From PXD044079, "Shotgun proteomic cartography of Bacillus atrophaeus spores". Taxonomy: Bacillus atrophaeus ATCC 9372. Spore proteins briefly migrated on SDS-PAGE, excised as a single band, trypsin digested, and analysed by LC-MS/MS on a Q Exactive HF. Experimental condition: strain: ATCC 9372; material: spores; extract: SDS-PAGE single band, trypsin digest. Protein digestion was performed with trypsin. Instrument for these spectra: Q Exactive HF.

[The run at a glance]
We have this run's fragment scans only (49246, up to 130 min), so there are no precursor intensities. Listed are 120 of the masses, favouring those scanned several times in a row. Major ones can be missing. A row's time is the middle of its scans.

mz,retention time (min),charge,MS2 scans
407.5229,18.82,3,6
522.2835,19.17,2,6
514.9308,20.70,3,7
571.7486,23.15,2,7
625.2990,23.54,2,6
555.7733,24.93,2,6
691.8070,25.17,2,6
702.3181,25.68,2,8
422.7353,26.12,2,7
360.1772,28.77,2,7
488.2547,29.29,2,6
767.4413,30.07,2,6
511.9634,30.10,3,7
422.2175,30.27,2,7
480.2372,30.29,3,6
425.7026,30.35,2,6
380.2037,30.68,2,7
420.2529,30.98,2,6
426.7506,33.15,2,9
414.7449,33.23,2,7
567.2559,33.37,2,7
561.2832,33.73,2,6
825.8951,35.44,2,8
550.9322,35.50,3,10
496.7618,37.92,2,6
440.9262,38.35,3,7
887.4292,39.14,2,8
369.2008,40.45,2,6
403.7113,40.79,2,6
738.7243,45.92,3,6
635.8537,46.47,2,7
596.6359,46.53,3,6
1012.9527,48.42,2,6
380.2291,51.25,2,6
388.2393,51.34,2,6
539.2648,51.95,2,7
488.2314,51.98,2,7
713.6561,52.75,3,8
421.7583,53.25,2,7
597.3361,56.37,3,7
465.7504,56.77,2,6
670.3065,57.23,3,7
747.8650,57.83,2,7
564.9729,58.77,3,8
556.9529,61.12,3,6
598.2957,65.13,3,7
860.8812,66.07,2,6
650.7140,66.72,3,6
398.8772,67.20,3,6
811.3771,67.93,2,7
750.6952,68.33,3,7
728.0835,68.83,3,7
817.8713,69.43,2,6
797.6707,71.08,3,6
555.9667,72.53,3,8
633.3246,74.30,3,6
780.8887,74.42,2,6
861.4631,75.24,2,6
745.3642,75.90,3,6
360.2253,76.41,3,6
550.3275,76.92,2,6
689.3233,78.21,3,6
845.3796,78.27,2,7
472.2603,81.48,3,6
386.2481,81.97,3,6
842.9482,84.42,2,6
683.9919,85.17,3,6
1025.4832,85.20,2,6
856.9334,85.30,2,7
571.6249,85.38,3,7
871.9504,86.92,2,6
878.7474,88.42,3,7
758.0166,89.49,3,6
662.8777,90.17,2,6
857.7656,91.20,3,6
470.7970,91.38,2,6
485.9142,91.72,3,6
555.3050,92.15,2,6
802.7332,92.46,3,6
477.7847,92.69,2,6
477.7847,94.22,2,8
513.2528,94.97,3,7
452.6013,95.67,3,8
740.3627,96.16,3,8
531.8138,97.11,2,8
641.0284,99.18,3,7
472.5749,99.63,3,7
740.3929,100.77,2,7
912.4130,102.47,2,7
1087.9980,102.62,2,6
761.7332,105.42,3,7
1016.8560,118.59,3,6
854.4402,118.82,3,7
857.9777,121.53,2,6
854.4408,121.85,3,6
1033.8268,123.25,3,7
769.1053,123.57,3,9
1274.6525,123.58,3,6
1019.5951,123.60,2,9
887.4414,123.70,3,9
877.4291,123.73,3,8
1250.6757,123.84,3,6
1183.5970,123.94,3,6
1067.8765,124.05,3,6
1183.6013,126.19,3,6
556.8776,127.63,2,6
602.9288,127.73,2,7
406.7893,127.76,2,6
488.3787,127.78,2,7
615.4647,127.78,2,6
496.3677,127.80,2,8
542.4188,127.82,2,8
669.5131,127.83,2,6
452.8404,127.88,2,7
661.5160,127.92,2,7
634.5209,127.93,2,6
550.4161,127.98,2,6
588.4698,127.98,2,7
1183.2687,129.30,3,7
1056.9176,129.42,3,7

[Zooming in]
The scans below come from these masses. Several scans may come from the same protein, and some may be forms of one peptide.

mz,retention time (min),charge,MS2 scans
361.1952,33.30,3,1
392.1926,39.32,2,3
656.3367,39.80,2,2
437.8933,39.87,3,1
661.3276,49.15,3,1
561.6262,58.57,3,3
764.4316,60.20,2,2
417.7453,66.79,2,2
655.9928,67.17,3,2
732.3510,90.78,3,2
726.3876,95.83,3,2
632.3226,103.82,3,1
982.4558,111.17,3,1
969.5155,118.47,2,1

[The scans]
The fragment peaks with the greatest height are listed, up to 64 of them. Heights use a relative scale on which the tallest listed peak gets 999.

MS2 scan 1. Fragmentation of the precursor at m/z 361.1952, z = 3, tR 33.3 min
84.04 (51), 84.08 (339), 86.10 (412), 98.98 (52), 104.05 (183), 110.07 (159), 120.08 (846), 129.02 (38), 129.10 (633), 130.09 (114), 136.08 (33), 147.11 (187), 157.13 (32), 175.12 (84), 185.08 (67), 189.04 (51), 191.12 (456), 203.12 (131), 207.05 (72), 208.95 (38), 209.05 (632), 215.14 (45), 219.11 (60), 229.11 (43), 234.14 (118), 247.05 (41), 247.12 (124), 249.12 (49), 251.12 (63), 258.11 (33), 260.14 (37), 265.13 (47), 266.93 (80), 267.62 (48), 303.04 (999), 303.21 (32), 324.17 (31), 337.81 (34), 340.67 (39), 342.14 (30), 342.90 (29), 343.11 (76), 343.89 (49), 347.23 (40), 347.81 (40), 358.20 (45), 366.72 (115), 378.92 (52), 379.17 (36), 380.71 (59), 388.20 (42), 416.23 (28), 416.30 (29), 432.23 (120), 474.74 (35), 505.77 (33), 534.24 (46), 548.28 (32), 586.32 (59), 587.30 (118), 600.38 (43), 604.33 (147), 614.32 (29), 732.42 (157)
Plausible peptides: {"AFMKQELSK": 0.99}
Source protein: Glutamyl aminopeptidase (BATR1942_12735, A0ABM5M0B0)
Explained peaks: 84.04 (immonium E-H2O) | 84.08 (immonium K-NH3) | 86.10 (immonium L/I) | 104.05 (immonium M) | 120.08 (immonium F) | 129.10 (y1-H2O) | 130.09 (y1-NH3) | 147.11 (y1) | 191.12 (a2) | 219.11 (b2) | 234.14 (y2) | 258.11 (int QE) | 260.14 (int MK) | 347.23 (y3) | 358.20 (y6-NH3 2+) | 366.72 (y6 2+) | 388.20 (int MKQ) | 432.23 (y7 2+) | 505.77 (y8 2+) | 586.32 (y5-H2O) | 587.30 (y5-NH3) | 604.33 (y5) | 732.42 (y6)

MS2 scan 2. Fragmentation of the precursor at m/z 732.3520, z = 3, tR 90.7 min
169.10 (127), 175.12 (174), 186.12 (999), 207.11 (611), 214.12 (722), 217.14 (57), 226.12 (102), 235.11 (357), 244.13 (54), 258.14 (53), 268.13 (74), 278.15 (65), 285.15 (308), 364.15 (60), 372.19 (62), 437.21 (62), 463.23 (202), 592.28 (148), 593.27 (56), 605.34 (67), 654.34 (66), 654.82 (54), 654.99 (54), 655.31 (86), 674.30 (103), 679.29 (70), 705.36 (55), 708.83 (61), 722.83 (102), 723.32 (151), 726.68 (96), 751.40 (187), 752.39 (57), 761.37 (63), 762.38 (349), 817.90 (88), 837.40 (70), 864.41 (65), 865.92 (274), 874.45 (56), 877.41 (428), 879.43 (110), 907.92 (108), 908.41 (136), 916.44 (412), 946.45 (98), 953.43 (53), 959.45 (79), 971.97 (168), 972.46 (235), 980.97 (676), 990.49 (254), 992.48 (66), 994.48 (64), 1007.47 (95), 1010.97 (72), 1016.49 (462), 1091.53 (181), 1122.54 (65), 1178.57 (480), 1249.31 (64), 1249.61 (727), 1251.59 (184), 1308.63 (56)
Plausible peptides: no peptide assigned

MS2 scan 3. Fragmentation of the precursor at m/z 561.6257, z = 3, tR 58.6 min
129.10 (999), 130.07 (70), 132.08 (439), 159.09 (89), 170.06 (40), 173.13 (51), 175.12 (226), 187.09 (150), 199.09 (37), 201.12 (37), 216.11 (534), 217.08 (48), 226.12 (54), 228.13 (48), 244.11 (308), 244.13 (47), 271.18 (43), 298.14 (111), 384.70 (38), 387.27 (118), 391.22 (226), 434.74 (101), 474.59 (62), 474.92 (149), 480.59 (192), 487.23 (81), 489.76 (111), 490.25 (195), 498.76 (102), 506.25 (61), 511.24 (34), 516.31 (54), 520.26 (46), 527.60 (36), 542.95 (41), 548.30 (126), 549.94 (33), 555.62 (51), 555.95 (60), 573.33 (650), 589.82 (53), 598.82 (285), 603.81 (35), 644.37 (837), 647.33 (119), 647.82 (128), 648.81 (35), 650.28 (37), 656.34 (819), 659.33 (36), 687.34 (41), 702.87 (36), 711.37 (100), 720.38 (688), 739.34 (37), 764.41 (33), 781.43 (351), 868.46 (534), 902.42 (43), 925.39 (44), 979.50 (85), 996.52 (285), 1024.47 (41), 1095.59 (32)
Plausible peptides: {"GWKDTVQSHAGEVIR": 0.99}
Source protein: Spore copper-dependent laccase (Outer coat) (BATR1942_00660, A0ABN3Z8T9)
Explained peaks: 159.09 (immonium W) | 173.13 (int TV-CO) | 175.12 (y1) | 201.12 (int TV) | 216.11 (a2) | 217.08 (int DT) | 228.13 (int VQ) | 244.11 (b2) | 244.13 (int KD) | 271.18 (y2-NH3) | 387.27 (y3) | 391.22 (y7 2+) | 434.74 (y8 2+) | 480.59 (y13 3+) | 487.23 (b4) | 489.76 (y9-H2O 2+) | 490.25 (y9-NH3 2+) | 498.76 (y9 2+) | 511.24 (b9-H2O 2+) | 516.31 (y4) | 520.26 (b9 2+) | 548.30 (y10 2+) | 555.62 (precursor-H2O 3+) | 555.95 (precursor-NH3 3+) | 573.33 (y5) | 589.82 (y11-H2O 2+) | 598.82 (y11 2+) | 644.37 (y6) | 647.33 (y12-H2O 2+) | 647.82 (y12-NH3 2+) | 648.81 (b12 2+) | 656.34 (y12 2+) | 687.34 (b6) | 711.37 (y13-H2O 2+) | 720.38 (y13 2+) | 764.41 (y7-NH3) | 781.43 (y7) | 868.46 (y8) | 902.42 (b8) | 979.50 (y9-NH3) | 996.52 (y9) | 1095.59 (y10)

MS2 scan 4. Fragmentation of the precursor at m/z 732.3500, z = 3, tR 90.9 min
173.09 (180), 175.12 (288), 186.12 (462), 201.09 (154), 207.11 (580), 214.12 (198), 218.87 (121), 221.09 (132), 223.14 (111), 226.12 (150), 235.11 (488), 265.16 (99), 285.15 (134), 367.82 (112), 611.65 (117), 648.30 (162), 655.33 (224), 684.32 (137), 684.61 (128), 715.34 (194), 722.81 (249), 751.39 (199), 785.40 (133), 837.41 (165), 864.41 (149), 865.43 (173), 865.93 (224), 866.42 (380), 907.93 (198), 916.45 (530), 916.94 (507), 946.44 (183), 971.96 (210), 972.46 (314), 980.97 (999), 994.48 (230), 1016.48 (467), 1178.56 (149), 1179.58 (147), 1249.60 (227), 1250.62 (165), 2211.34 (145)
Plausible peptides: not identified

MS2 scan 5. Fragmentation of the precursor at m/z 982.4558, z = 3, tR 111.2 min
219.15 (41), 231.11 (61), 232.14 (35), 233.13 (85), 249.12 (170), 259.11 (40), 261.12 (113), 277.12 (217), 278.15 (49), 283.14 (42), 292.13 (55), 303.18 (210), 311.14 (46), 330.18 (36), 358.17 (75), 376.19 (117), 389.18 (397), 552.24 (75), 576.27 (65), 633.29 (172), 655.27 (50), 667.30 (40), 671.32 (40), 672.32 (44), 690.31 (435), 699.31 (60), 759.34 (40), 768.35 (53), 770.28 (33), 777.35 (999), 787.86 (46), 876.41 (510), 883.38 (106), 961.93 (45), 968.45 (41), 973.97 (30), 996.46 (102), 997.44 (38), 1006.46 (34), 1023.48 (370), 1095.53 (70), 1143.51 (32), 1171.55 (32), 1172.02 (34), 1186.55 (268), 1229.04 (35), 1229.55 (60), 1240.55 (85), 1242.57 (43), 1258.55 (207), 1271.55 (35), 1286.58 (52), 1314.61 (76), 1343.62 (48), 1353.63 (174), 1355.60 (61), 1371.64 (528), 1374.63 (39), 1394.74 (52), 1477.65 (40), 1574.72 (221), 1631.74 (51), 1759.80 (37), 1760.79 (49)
Plausible peptides: {"EFVLDTAETHDIPYQYFVSGGGTDAGR": 0.99}
Source protein: Glutamyl aminopeptidase (BATR1942_12735, A0ABM5M0B0)
Explained peaks: 232.14 (y2) | 233.13 (int PY-CO) | 249.12 (a2) | 259.11 (b2-H2O) | 261.12 (int PY) | 277.12 (b2) | 283.14 (int YF-CO) | 292.13 (int YQ) | 303.18 (y3) | 311.14 (int YF) | 358.17 (b3-H2O) | 376.19 (b3) | 389.18 (y9 2+) | 576.27 (y6) | 633.29 (y7) | 690.31 (y8) | 699.31 (int PYQYF) | 759.34 (y9-H2O) | 777.35 (y9) | 787.86 (y15 2+) | 876.41 (y10) | 961.93 (b16 2+) | 1006.46 (b9) | 1023.48 (y11) | 1143.51 (b10) | 1171.55 (y22 2+) | 1186.55 (y12) | 1229.04 (y23 2+) | 1229.55 (y23 2+ isotope) | 1240.55 (b11-H2O) | 1258.55 (b11) | 1314.61 (y13) | 1353.63 (b12-H2O) | 1371.64 (b12) | 1477.65 (y14) | 1574.72 (y15) | 1631.74 (b14) | 1759.80 (b15) | 1760.79 (b15 isotope)

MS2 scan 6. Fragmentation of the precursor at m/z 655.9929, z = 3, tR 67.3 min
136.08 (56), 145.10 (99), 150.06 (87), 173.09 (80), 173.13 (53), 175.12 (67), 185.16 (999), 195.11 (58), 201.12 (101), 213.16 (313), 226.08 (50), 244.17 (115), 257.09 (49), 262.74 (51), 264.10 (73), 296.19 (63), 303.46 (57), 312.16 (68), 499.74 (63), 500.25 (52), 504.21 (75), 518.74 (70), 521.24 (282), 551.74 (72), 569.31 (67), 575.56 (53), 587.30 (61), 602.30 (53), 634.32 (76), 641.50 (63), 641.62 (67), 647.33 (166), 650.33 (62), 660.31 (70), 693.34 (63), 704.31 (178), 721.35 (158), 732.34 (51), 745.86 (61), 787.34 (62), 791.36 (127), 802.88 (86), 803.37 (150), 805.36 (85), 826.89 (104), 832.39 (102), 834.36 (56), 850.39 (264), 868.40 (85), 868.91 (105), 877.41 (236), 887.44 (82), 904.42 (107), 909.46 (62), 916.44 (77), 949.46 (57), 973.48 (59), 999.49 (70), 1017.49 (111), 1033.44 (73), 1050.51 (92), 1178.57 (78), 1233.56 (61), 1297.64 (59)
Plausible peptides: {"LVTAC(+57.02)DKQTVESIKENM": 0.99}
Source protein: Glutamyl aminopeptidase (BATR1942_12735, A0ABM5M0B0)
Explained peaks: 145.10 (int TA-CO) | 150.06 (y1) | 173.09 (int TA) | 173.13 (int VT-CO) | 185.16 (a2) | 201.12 (int VT) | 213.16 (b2) | 264.10 (y2) | 296.19 (b3-H2O) | 500.25 (b9-H2O 2+) | 504.21 (y4-NH3) | 521.24 (y4) | 634.32 (y5) | 660.31 (b6) | 721.35 (y6) | 791.36 (y13 2+) | 826.89 (y14 2+) | 832.39 (y7-H2O) | 850.39 (y7) | 868.40 (y15-H2O 2+) | 868.91 (y15-NH3 2+) | 877.41 (y15 2+) | 916.44 (b8) | 949.46 (y8) | 999.49 (b9-H2O) | 1017.49 (b9) | 1050.51 (y9) | 1178.57 (y10)

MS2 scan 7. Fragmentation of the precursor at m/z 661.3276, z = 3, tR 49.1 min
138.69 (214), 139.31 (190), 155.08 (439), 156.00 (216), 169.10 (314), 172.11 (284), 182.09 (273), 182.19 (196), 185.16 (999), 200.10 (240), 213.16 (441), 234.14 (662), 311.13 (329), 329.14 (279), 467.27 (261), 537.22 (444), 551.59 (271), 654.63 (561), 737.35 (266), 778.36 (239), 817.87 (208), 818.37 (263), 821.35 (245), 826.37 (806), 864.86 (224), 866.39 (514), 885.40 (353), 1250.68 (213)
Compared with scan 6, this peptide measures about 16.00 Da heavier. Recurring here: scan 6's b2. Moved by the same mass, divided by the ion's charge: scan 6's y6 to 737.35, y7 to 866.39, y15 2+ to 885.40.
Plausible peptides: {"LVTAC(+57.02)DKQTVESIKENM(+15.99)": 0.90}
Source protein: Glutamyl aminopeptidase (BATR1942_12735, A0ABM5M0B0)
Explained peaks: 185.16 (a2) | 213.16 (b2) | 537.22 (y4) | 737.35 (y6) | 826.37 (y14-NH3 2+) | 866.39 (y7) | 885.40 (y15 2+)

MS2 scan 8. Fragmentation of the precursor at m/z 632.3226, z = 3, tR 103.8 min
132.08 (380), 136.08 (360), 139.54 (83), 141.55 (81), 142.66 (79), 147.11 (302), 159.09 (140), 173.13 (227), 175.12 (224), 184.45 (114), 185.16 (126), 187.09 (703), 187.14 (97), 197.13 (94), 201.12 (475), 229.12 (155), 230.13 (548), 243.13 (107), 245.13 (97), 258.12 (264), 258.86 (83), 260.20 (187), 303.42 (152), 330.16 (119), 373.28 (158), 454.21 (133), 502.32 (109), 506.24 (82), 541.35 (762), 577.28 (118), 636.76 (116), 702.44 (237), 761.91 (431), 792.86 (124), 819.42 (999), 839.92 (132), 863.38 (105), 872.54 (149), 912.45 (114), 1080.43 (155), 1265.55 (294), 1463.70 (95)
Plausible peptides: {"AWDNRYGC(+57.02)GLSIELLK": 0.99}
Source protein: Glutamyl aminopeptidase (BATR1942_12735, A0ABM5M0B0)
Explained peaks: 136.08 (immonium Y) | 147.11 (y1) | 159.09 (immonium W) | 173.13 (int LS-CO) | 187.14 (y3 2+) | 201.12 (int LS) | 230.13 (a2) | 243.13 (int IE) | 258.12 (b2) | 260.20 (y2) | 330.16 (int SIE) | 373.28 (y3) | 502.32 (y4) | 702.44 (y6) | 761.91 (y13 2+) | 819.42 (y14 2+) | 863.38 (b7) | 872.54 (y8) | 912.45 (y15 2+) | 1080.43 (b9)

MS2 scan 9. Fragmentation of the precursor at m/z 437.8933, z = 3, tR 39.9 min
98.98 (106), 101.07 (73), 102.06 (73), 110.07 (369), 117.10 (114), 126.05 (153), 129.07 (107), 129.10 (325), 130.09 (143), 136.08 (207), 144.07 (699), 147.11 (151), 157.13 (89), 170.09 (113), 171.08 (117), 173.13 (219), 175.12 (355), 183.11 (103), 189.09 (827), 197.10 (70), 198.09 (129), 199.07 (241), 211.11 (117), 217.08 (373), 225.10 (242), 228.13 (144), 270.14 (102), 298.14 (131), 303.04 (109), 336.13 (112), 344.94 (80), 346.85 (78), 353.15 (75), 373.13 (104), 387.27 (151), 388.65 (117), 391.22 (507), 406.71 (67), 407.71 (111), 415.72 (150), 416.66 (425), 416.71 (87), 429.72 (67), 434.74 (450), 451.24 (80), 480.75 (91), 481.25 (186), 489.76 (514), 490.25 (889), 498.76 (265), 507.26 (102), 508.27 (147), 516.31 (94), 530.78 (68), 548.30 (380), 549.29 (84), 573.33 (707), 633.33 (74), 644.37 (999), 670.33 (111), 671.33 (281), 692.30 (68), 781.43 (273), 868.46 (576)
Against scan 3, the neutral mass is about 371.20 Da lighter. The peaks in common include scan 3's y5, y6, y7, y7 2+, y8, y8 2+, y9 2+ and y10 2+.
Plausible peptides: {"DTVQSHAGEVIR": 0.99}
Source protein: Spore copper-dependent laccase (Outer coat) (BATR1942_00660, A0ABN3Z8T9)
Explained peaks: 101.07 (immonium Q) | 102.06 (immonium E) | 110.07 (immonium H) | 129.07 (int AG) | 175.12 (y1) | 189.09 (a2) | 197.10 (int SH-CO) | 199.07 (b2-H2O) | 217.08 (b2) | 225.10 (int SH) | 228.13 (int VQ) | 298.14 (b3-H2O) | 353.15 (int QSH) | 387.27 (y3) | 391.22 (y7 2+) | 434.74 (y8 2+) | 489.76 (y9-H2O 2+) | 490.25 (y9-NH3 2+) | 498.76 (y9 2+) | 516.31 (y4) | 548.30 (y10 2+) | 573.33 (y5) | 644.37 (y6) | 781.43 (y7) | 868.46 (y8)

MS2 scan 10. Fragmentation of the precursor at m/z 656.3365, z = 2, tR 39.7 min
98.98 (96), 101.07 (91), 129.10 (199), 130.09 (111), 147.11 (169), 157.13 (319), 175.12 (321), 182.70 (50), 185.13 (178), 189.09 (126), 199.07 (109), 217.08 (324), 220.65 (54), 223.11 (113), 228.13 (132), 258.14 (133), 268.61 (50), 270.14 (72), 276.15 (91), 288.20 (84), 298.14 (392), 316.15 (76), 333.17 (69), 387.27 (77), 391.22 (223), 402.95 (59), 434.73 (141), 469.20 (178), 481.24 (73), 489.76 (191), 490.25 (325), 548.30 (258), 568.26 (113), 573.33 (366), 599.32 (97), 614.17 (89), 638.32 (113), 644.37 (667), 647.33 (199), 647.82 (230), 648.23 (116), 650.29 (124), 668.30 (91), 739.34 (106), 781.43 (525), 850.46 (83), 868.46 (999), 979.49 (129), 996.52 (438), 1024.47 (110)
The same neutral mass as scan 9, in a different charge state and at about the same time. Recurring here: that scan's y3, y5, y6, y7, y7 2+, y8, y8 2+ and y10 2+.
Plausible peptides: {"DTVQSHAGEVIR": 0.99}
Source protein: Spore copper-dependent laccase (Outer coat) (BATR1942_00660, A0ABN3Z8T9)
Explained peaks: 101.07 (immonium Q) | 175.12 (y1) | 189.09 (a2) | 199.07 (b2-H2O) | 217.08 (b2) | 228.13 (int VQ) | 288.20 (y2) | 298.14 (b3-H2O) | 316.15 (b3) | 387.27 (y3) | 391.22 (y7 2+) | 434.73 (y8 2+) | 489.76 (y9-H2O 2+) | 490.25 (y9-NH3 2+) | 548.30 (y10 2+) | 573.33 (y5) | 644.37 (y6) | 647.33 (precursor-H2O 2+) | 647.82 (precursor-NH3 2+) | 650.29 (b6-H2O) | 668.30 (b6) | 739.34 (b7) | 781.43 (y7) | 850.46 (y8-H2O) | 868.46 (y8) | 979.49 (y9-NH3) | 996.52 (y9) | 1024.47 (b10)

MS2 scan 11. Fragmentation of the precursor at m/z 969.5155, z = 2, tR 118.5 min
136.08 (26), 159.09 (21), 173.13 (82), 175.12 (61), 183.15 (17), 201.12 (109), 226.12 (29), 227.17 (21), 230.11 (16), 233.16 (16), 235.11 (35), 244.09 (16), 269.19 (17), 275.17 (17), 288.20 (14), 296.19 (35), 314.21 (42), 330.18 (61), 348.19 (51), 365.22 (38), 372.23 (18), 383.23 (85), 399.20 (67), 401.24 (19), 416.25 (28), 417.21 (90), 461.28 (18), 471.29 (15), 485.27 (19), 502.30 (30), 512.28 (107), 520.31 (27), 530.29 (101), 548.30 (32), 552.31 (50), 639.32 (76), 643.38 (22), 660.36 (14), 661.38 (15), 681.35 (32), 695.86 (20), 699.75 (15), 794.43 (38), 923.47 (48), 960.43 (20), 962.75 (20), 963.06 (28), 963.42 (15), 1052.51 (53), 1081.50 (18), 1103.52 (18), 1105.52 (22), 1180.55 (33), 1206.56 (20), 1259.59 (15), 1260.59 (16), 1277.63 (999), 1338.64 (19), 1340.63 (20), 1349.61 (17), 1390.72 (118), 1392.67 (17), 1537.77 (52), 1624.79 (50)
Plausible peptides: {"SILSFLPQEEIETYIR": 0.99}
Source protein: IclR family transcriptional regulator (BATR1942_20765, A0ABM5M4G8)
Explained peaks: 136.08 (immonium Y) | 173.13 (a2) | 175.12 (y1) | 201.12 (b2) | 226.12 (int PQ) | 227.17 (int IL) | 235.11 (int SF) | 288.20 (y2) | 296.19 (b3-H2O) | 314.21 (b3) | 330.18 (int LSF-H2O) | 348.19 (int LSF) | 383.23 (b4-H2O) | 401.24 (b4) | 461.28 (int ILSF) | 520.31 (a5) | 530.29 (b5-H2O) | 548.30 (b5) | 552.31 (y4) | 639.32 (y10 2+) | 643.38 (b6-H2O) | 661.38 (b6) | 681.35 (y5) | 695.86 (y11 2+) | 794.43 (y6) | 923.47 (y7) | 1052.51 (y8) | 1260.59 (y10-NH3) | 1277.63 (y10) | 1390.72 (y11) | 1537.77 (y12) | 1624.79 (y13)

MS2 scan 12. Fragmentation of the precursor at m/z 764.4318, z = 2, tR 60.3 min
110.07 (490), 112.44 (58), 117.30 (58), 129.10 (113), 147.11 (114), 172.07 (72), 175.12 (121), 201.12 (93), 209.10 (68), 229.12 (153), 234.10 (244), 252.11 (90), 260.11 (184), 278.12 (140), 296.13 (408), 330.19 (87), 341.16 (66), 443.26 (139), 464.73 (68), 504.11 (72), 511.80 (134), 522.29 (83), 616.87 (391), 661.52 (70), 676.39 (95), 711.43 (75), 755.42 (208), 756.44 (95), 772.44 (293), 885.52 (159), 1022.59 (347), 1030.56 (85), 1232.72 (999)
Plausible peptides: {"GTHPIHLHLISFR": 0.99}
Source protein: Spore copper-dependent laccase (Outer coat) (BATR1942_00660, A0ABN3Z8T9)
Explained peaks: 110.07 (immonium H) | 175.12 (y1) | 201.12 (int IS) | 278.12 (b3-H2O) | 296.13 (b3) | 511.80 (y8 2+) | 616.87 (y10 2+) | 676.39 (y11-H2O 2+) | 711.43 (int PIHLHL) | 755.42 (precursor-H2O 2+) | 772.44 (y6) | 885.52 (y7) | 1022.59 (y8) | 1232.72 (y10)

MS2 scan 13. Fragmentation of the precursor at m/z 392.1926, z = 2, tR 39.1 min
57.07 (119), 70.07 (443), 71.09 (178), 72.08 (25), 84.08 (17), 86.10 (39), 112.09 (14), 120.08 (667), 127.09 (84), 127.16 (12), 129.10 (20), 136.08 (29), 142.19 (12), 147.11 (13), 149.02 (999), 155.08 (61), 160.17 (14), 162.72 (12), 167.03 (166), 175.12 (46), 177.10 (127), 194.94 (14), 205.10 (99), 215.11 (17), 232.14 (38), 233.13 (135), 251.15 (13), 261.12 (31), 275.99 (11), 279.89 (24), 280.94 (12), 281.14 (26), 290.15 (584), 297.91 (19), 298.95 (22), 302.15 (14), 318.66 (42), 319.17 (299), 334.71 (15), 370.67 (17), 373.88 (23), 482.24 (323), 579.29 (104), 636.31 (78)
Plausible peptides: {"FGPYSGR": 0.99}
Source protein: Spore copper-dependent laccase (Outer coat) (BATR1942_00660, A0ABN3Z8T9)
Explained peaks: 70.07 (immonium P) | 112.09 (immonium R-NH3) | 120.08 (immonium F) | 127.09 (int GP-CO) | 136.08 (immonium Y) | 155.08 (int GP) | 175.12 (y1) | 177.10 (a2) | 205.10 (b2) | 215.11 (y2-NH3) | 232.14 (y2) | 233.13 (int PY-CO) | 261.12 (int PY) | 281.14 (y5-H2O 2+) | 290.15 (y5 2+) | 302.15 (b3) | 318.66 (y6 2+) | 319.17 (y3) | 482.24 (y4) | 579.29 (y5) | 636.31 (y6)

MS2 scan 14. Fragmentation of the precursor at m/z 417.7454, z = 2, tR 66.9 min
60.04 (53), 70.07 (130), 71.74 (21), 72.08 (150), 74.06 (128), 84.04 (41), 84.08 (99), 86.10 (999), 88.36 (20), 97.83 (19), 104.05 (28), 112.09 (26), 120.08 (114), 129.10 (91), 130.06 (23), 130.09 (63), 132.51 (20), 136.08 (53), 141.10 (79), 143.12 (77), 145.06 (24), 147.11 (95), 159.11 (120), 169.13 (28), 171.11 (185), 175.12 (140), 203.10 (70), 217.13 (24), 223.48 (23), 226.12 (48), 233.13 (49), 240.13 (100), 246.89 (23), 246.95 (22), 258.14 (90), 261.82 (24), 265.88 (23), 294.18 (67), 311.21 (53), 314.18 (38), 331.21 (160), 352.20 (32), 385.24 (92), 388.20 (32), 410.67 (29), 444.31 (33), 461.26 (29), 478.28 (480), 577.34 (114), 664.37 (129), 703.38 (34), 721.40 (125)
Plausible peptides: {"LGSVFGVR": 0.99}
Source protein: Glutamyl aminopeptidase (BATR1942_12735, A0ABM5M0B0)
Explained peaks: 60.04 (immonium S) | 72.08 (immonium V) | 86.10 (immonium L/I) | 112.09 (immonium R-NH3) | 120.08 (immonium F) | 143.12 (a2) | 145.06 (int GS) | 171.11 (b2) | 175.12 (y1) | 240.13 (b3-H2O) | 258.14 (b3) | 314.18 (y3-NH3) | 331.21 (y3) | 352.20 (y7-H2O 2+) | 461.26 (y4-NH3) | 478.28 (y4) | 577.34 (y5) | 664.37 (y6) | 703.38 (y7-H2O) | 721.40 (y7)

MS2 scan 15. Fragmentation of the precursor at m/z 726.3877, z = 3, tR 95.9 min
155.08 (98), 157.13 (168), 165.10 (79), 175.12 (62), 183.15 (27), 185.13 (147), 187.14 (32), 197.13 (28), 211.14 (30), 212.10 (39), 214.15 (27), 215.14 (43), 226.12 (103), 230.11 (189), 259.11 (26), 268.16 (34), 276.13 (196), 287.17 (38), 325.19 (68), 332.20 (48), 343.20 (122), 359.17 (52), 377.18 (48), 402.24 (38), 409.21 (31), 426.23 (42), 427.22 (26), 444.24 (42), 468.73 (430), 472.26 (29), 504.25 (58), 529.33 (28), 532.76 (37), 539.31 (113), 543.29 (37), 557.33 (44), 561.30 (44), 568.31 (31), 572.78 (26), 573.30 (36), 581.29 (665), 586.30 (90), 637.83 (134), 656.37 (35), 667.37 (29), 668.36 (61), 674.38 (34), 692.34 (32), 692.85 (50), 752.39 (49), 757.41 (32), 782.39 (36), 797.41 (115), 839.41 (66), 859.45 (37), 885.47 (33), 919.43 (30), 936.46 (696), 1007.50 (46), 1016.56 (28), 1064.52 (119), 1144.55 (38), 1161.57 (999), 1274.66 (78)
Plausible peptides: {"ALFQTLTQLPGAPGNEHQVR": 0.99}
Source protein: Glutamyl aminopeptidase (BATR1942_12735, A0ABM5M0B0)
Explained peaks: 155.08 (int PG) | 157.13 (a2) | 175.12 (y1) | 183.15 (int LP-CO) | 185.13 (b2) | 187.14 (int TL-CO) | 197.13 (int TL-H2O) | 211.14 (int LP) | 212.10 (int QT-H2O) | 215.14 (int TL) | 226.12 (int PGA) | 230.11 (int QT) | 268.16 (int LPG) | 276.13 (int FQ) | 325.19 (int QTL-H2O) | 332.20 (b3) | 343.20 (int QTL) | 377.18 (int FQT) | 402.24 (y3) | 444.24 (int QTLT) | 468.73 (y8 2+) | 504.25 (y9 2+) | 532.76 (y10 2+) | 539.31 (y4) | 543.29 (b5-H2O) | 561.30 (b5) | 572.78 (y11-NH3 2+) | 581.29 (y11 2+) | 637.83 (y12 2+) | 656.37 (b6-H2O) | 692.85 (y13-H2O 2+) | 752.39 (y14 2+) | 782.39 (y6) | 839.41 (y7) | 859.45 (y16 2+) | 885.47 (b8-H2O) | 919.43 (y8-NH3) | 936.46 (y8) | 1007.50 (y9) | 1064.52 (y10) | 1144.55 (y11-NH3) | 1161.57 (y11) | 1274.66 (y12)

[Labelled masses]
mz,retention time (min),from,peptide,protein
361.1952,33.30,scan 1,AFMKQELSK,Glutamyl aminopeptidase (A0ABM5M0B0)
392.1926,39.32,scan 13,FGPYSGR,Spore copper-dependent laccase (Outer coat) (A0ABN3Z8T9)
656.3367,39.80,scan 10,DTVQSHAGEVIR,Spore copper-dependent laccase (Outer coat) (A0ABN3Z8T9)
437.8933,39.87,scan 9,DTVQSHAGEVIR,Spore copper-dependent laccase (Outer coat) (A0ABN3Z8T9)
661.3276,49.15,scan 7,LVTAC(+57.02)DKQTVESIKENM(+15.99),Glutamyl aminopeptidase (A0ABM5M0B0)
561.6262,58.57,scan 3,GWKDTVQSHAGEVIR,Spore copper-dependent laccase (Outer coat) (A0ABN3Z8T9)
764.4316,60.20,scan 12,GTHPIHLHLISFR,Spore copper-dependent laccase (Outer coat) (A0ABN3Z8T9)
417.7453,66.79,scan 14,LGSVFGVR,Glutamyl aminopeptidase (A0ABM5M0B0)
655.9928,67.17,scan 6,LVTAC(+57.02)DKQTVESIKENM,Glutamyl aminopeptidase (A0ABM5M0B0)
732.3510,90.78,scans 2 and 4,not assigned,-
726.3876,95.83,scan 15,ALFQTLTQLPGAPGNEHQVR,Glutamyl aminopeptidase (A0ABM5M0B0)
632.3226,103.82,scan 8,AWDNRYGC(+57.02)GLSIELLK,Glutamyl aminopeptidase (A0ABM5M0B0)
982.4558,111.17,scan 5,EFVLDTAETHDIPYQYFVSGGGTDAGR,Glutamyl aminopeptidase (A0ABM5M0B0)
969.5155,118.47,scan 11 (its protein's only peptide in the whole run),SILSFLPQEEIETYIR,IclR family transcriptional regulator (A0ABM5M4G8) (rests on one peptide)

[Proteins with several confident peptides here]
- Scans 1, 5, 6, 7, 8, 14 and 15: 6 peptides of Glutamyl aminopeptidase (BATR1942_12735, A0ABM5M0B0). These scans cover residues 7-35, 45-52, 178-193, 273-299 and 341-357 of its 357 residues.
- Scans 3, 9, 10, 12 and 13: 4 peptides of Spore copper-dependent laccase (Outer coat) (BATR1942_00660, A0ABN3Z8T9). These scans cover residues 417-429, 462-476 and 481-487 of its 513 residues.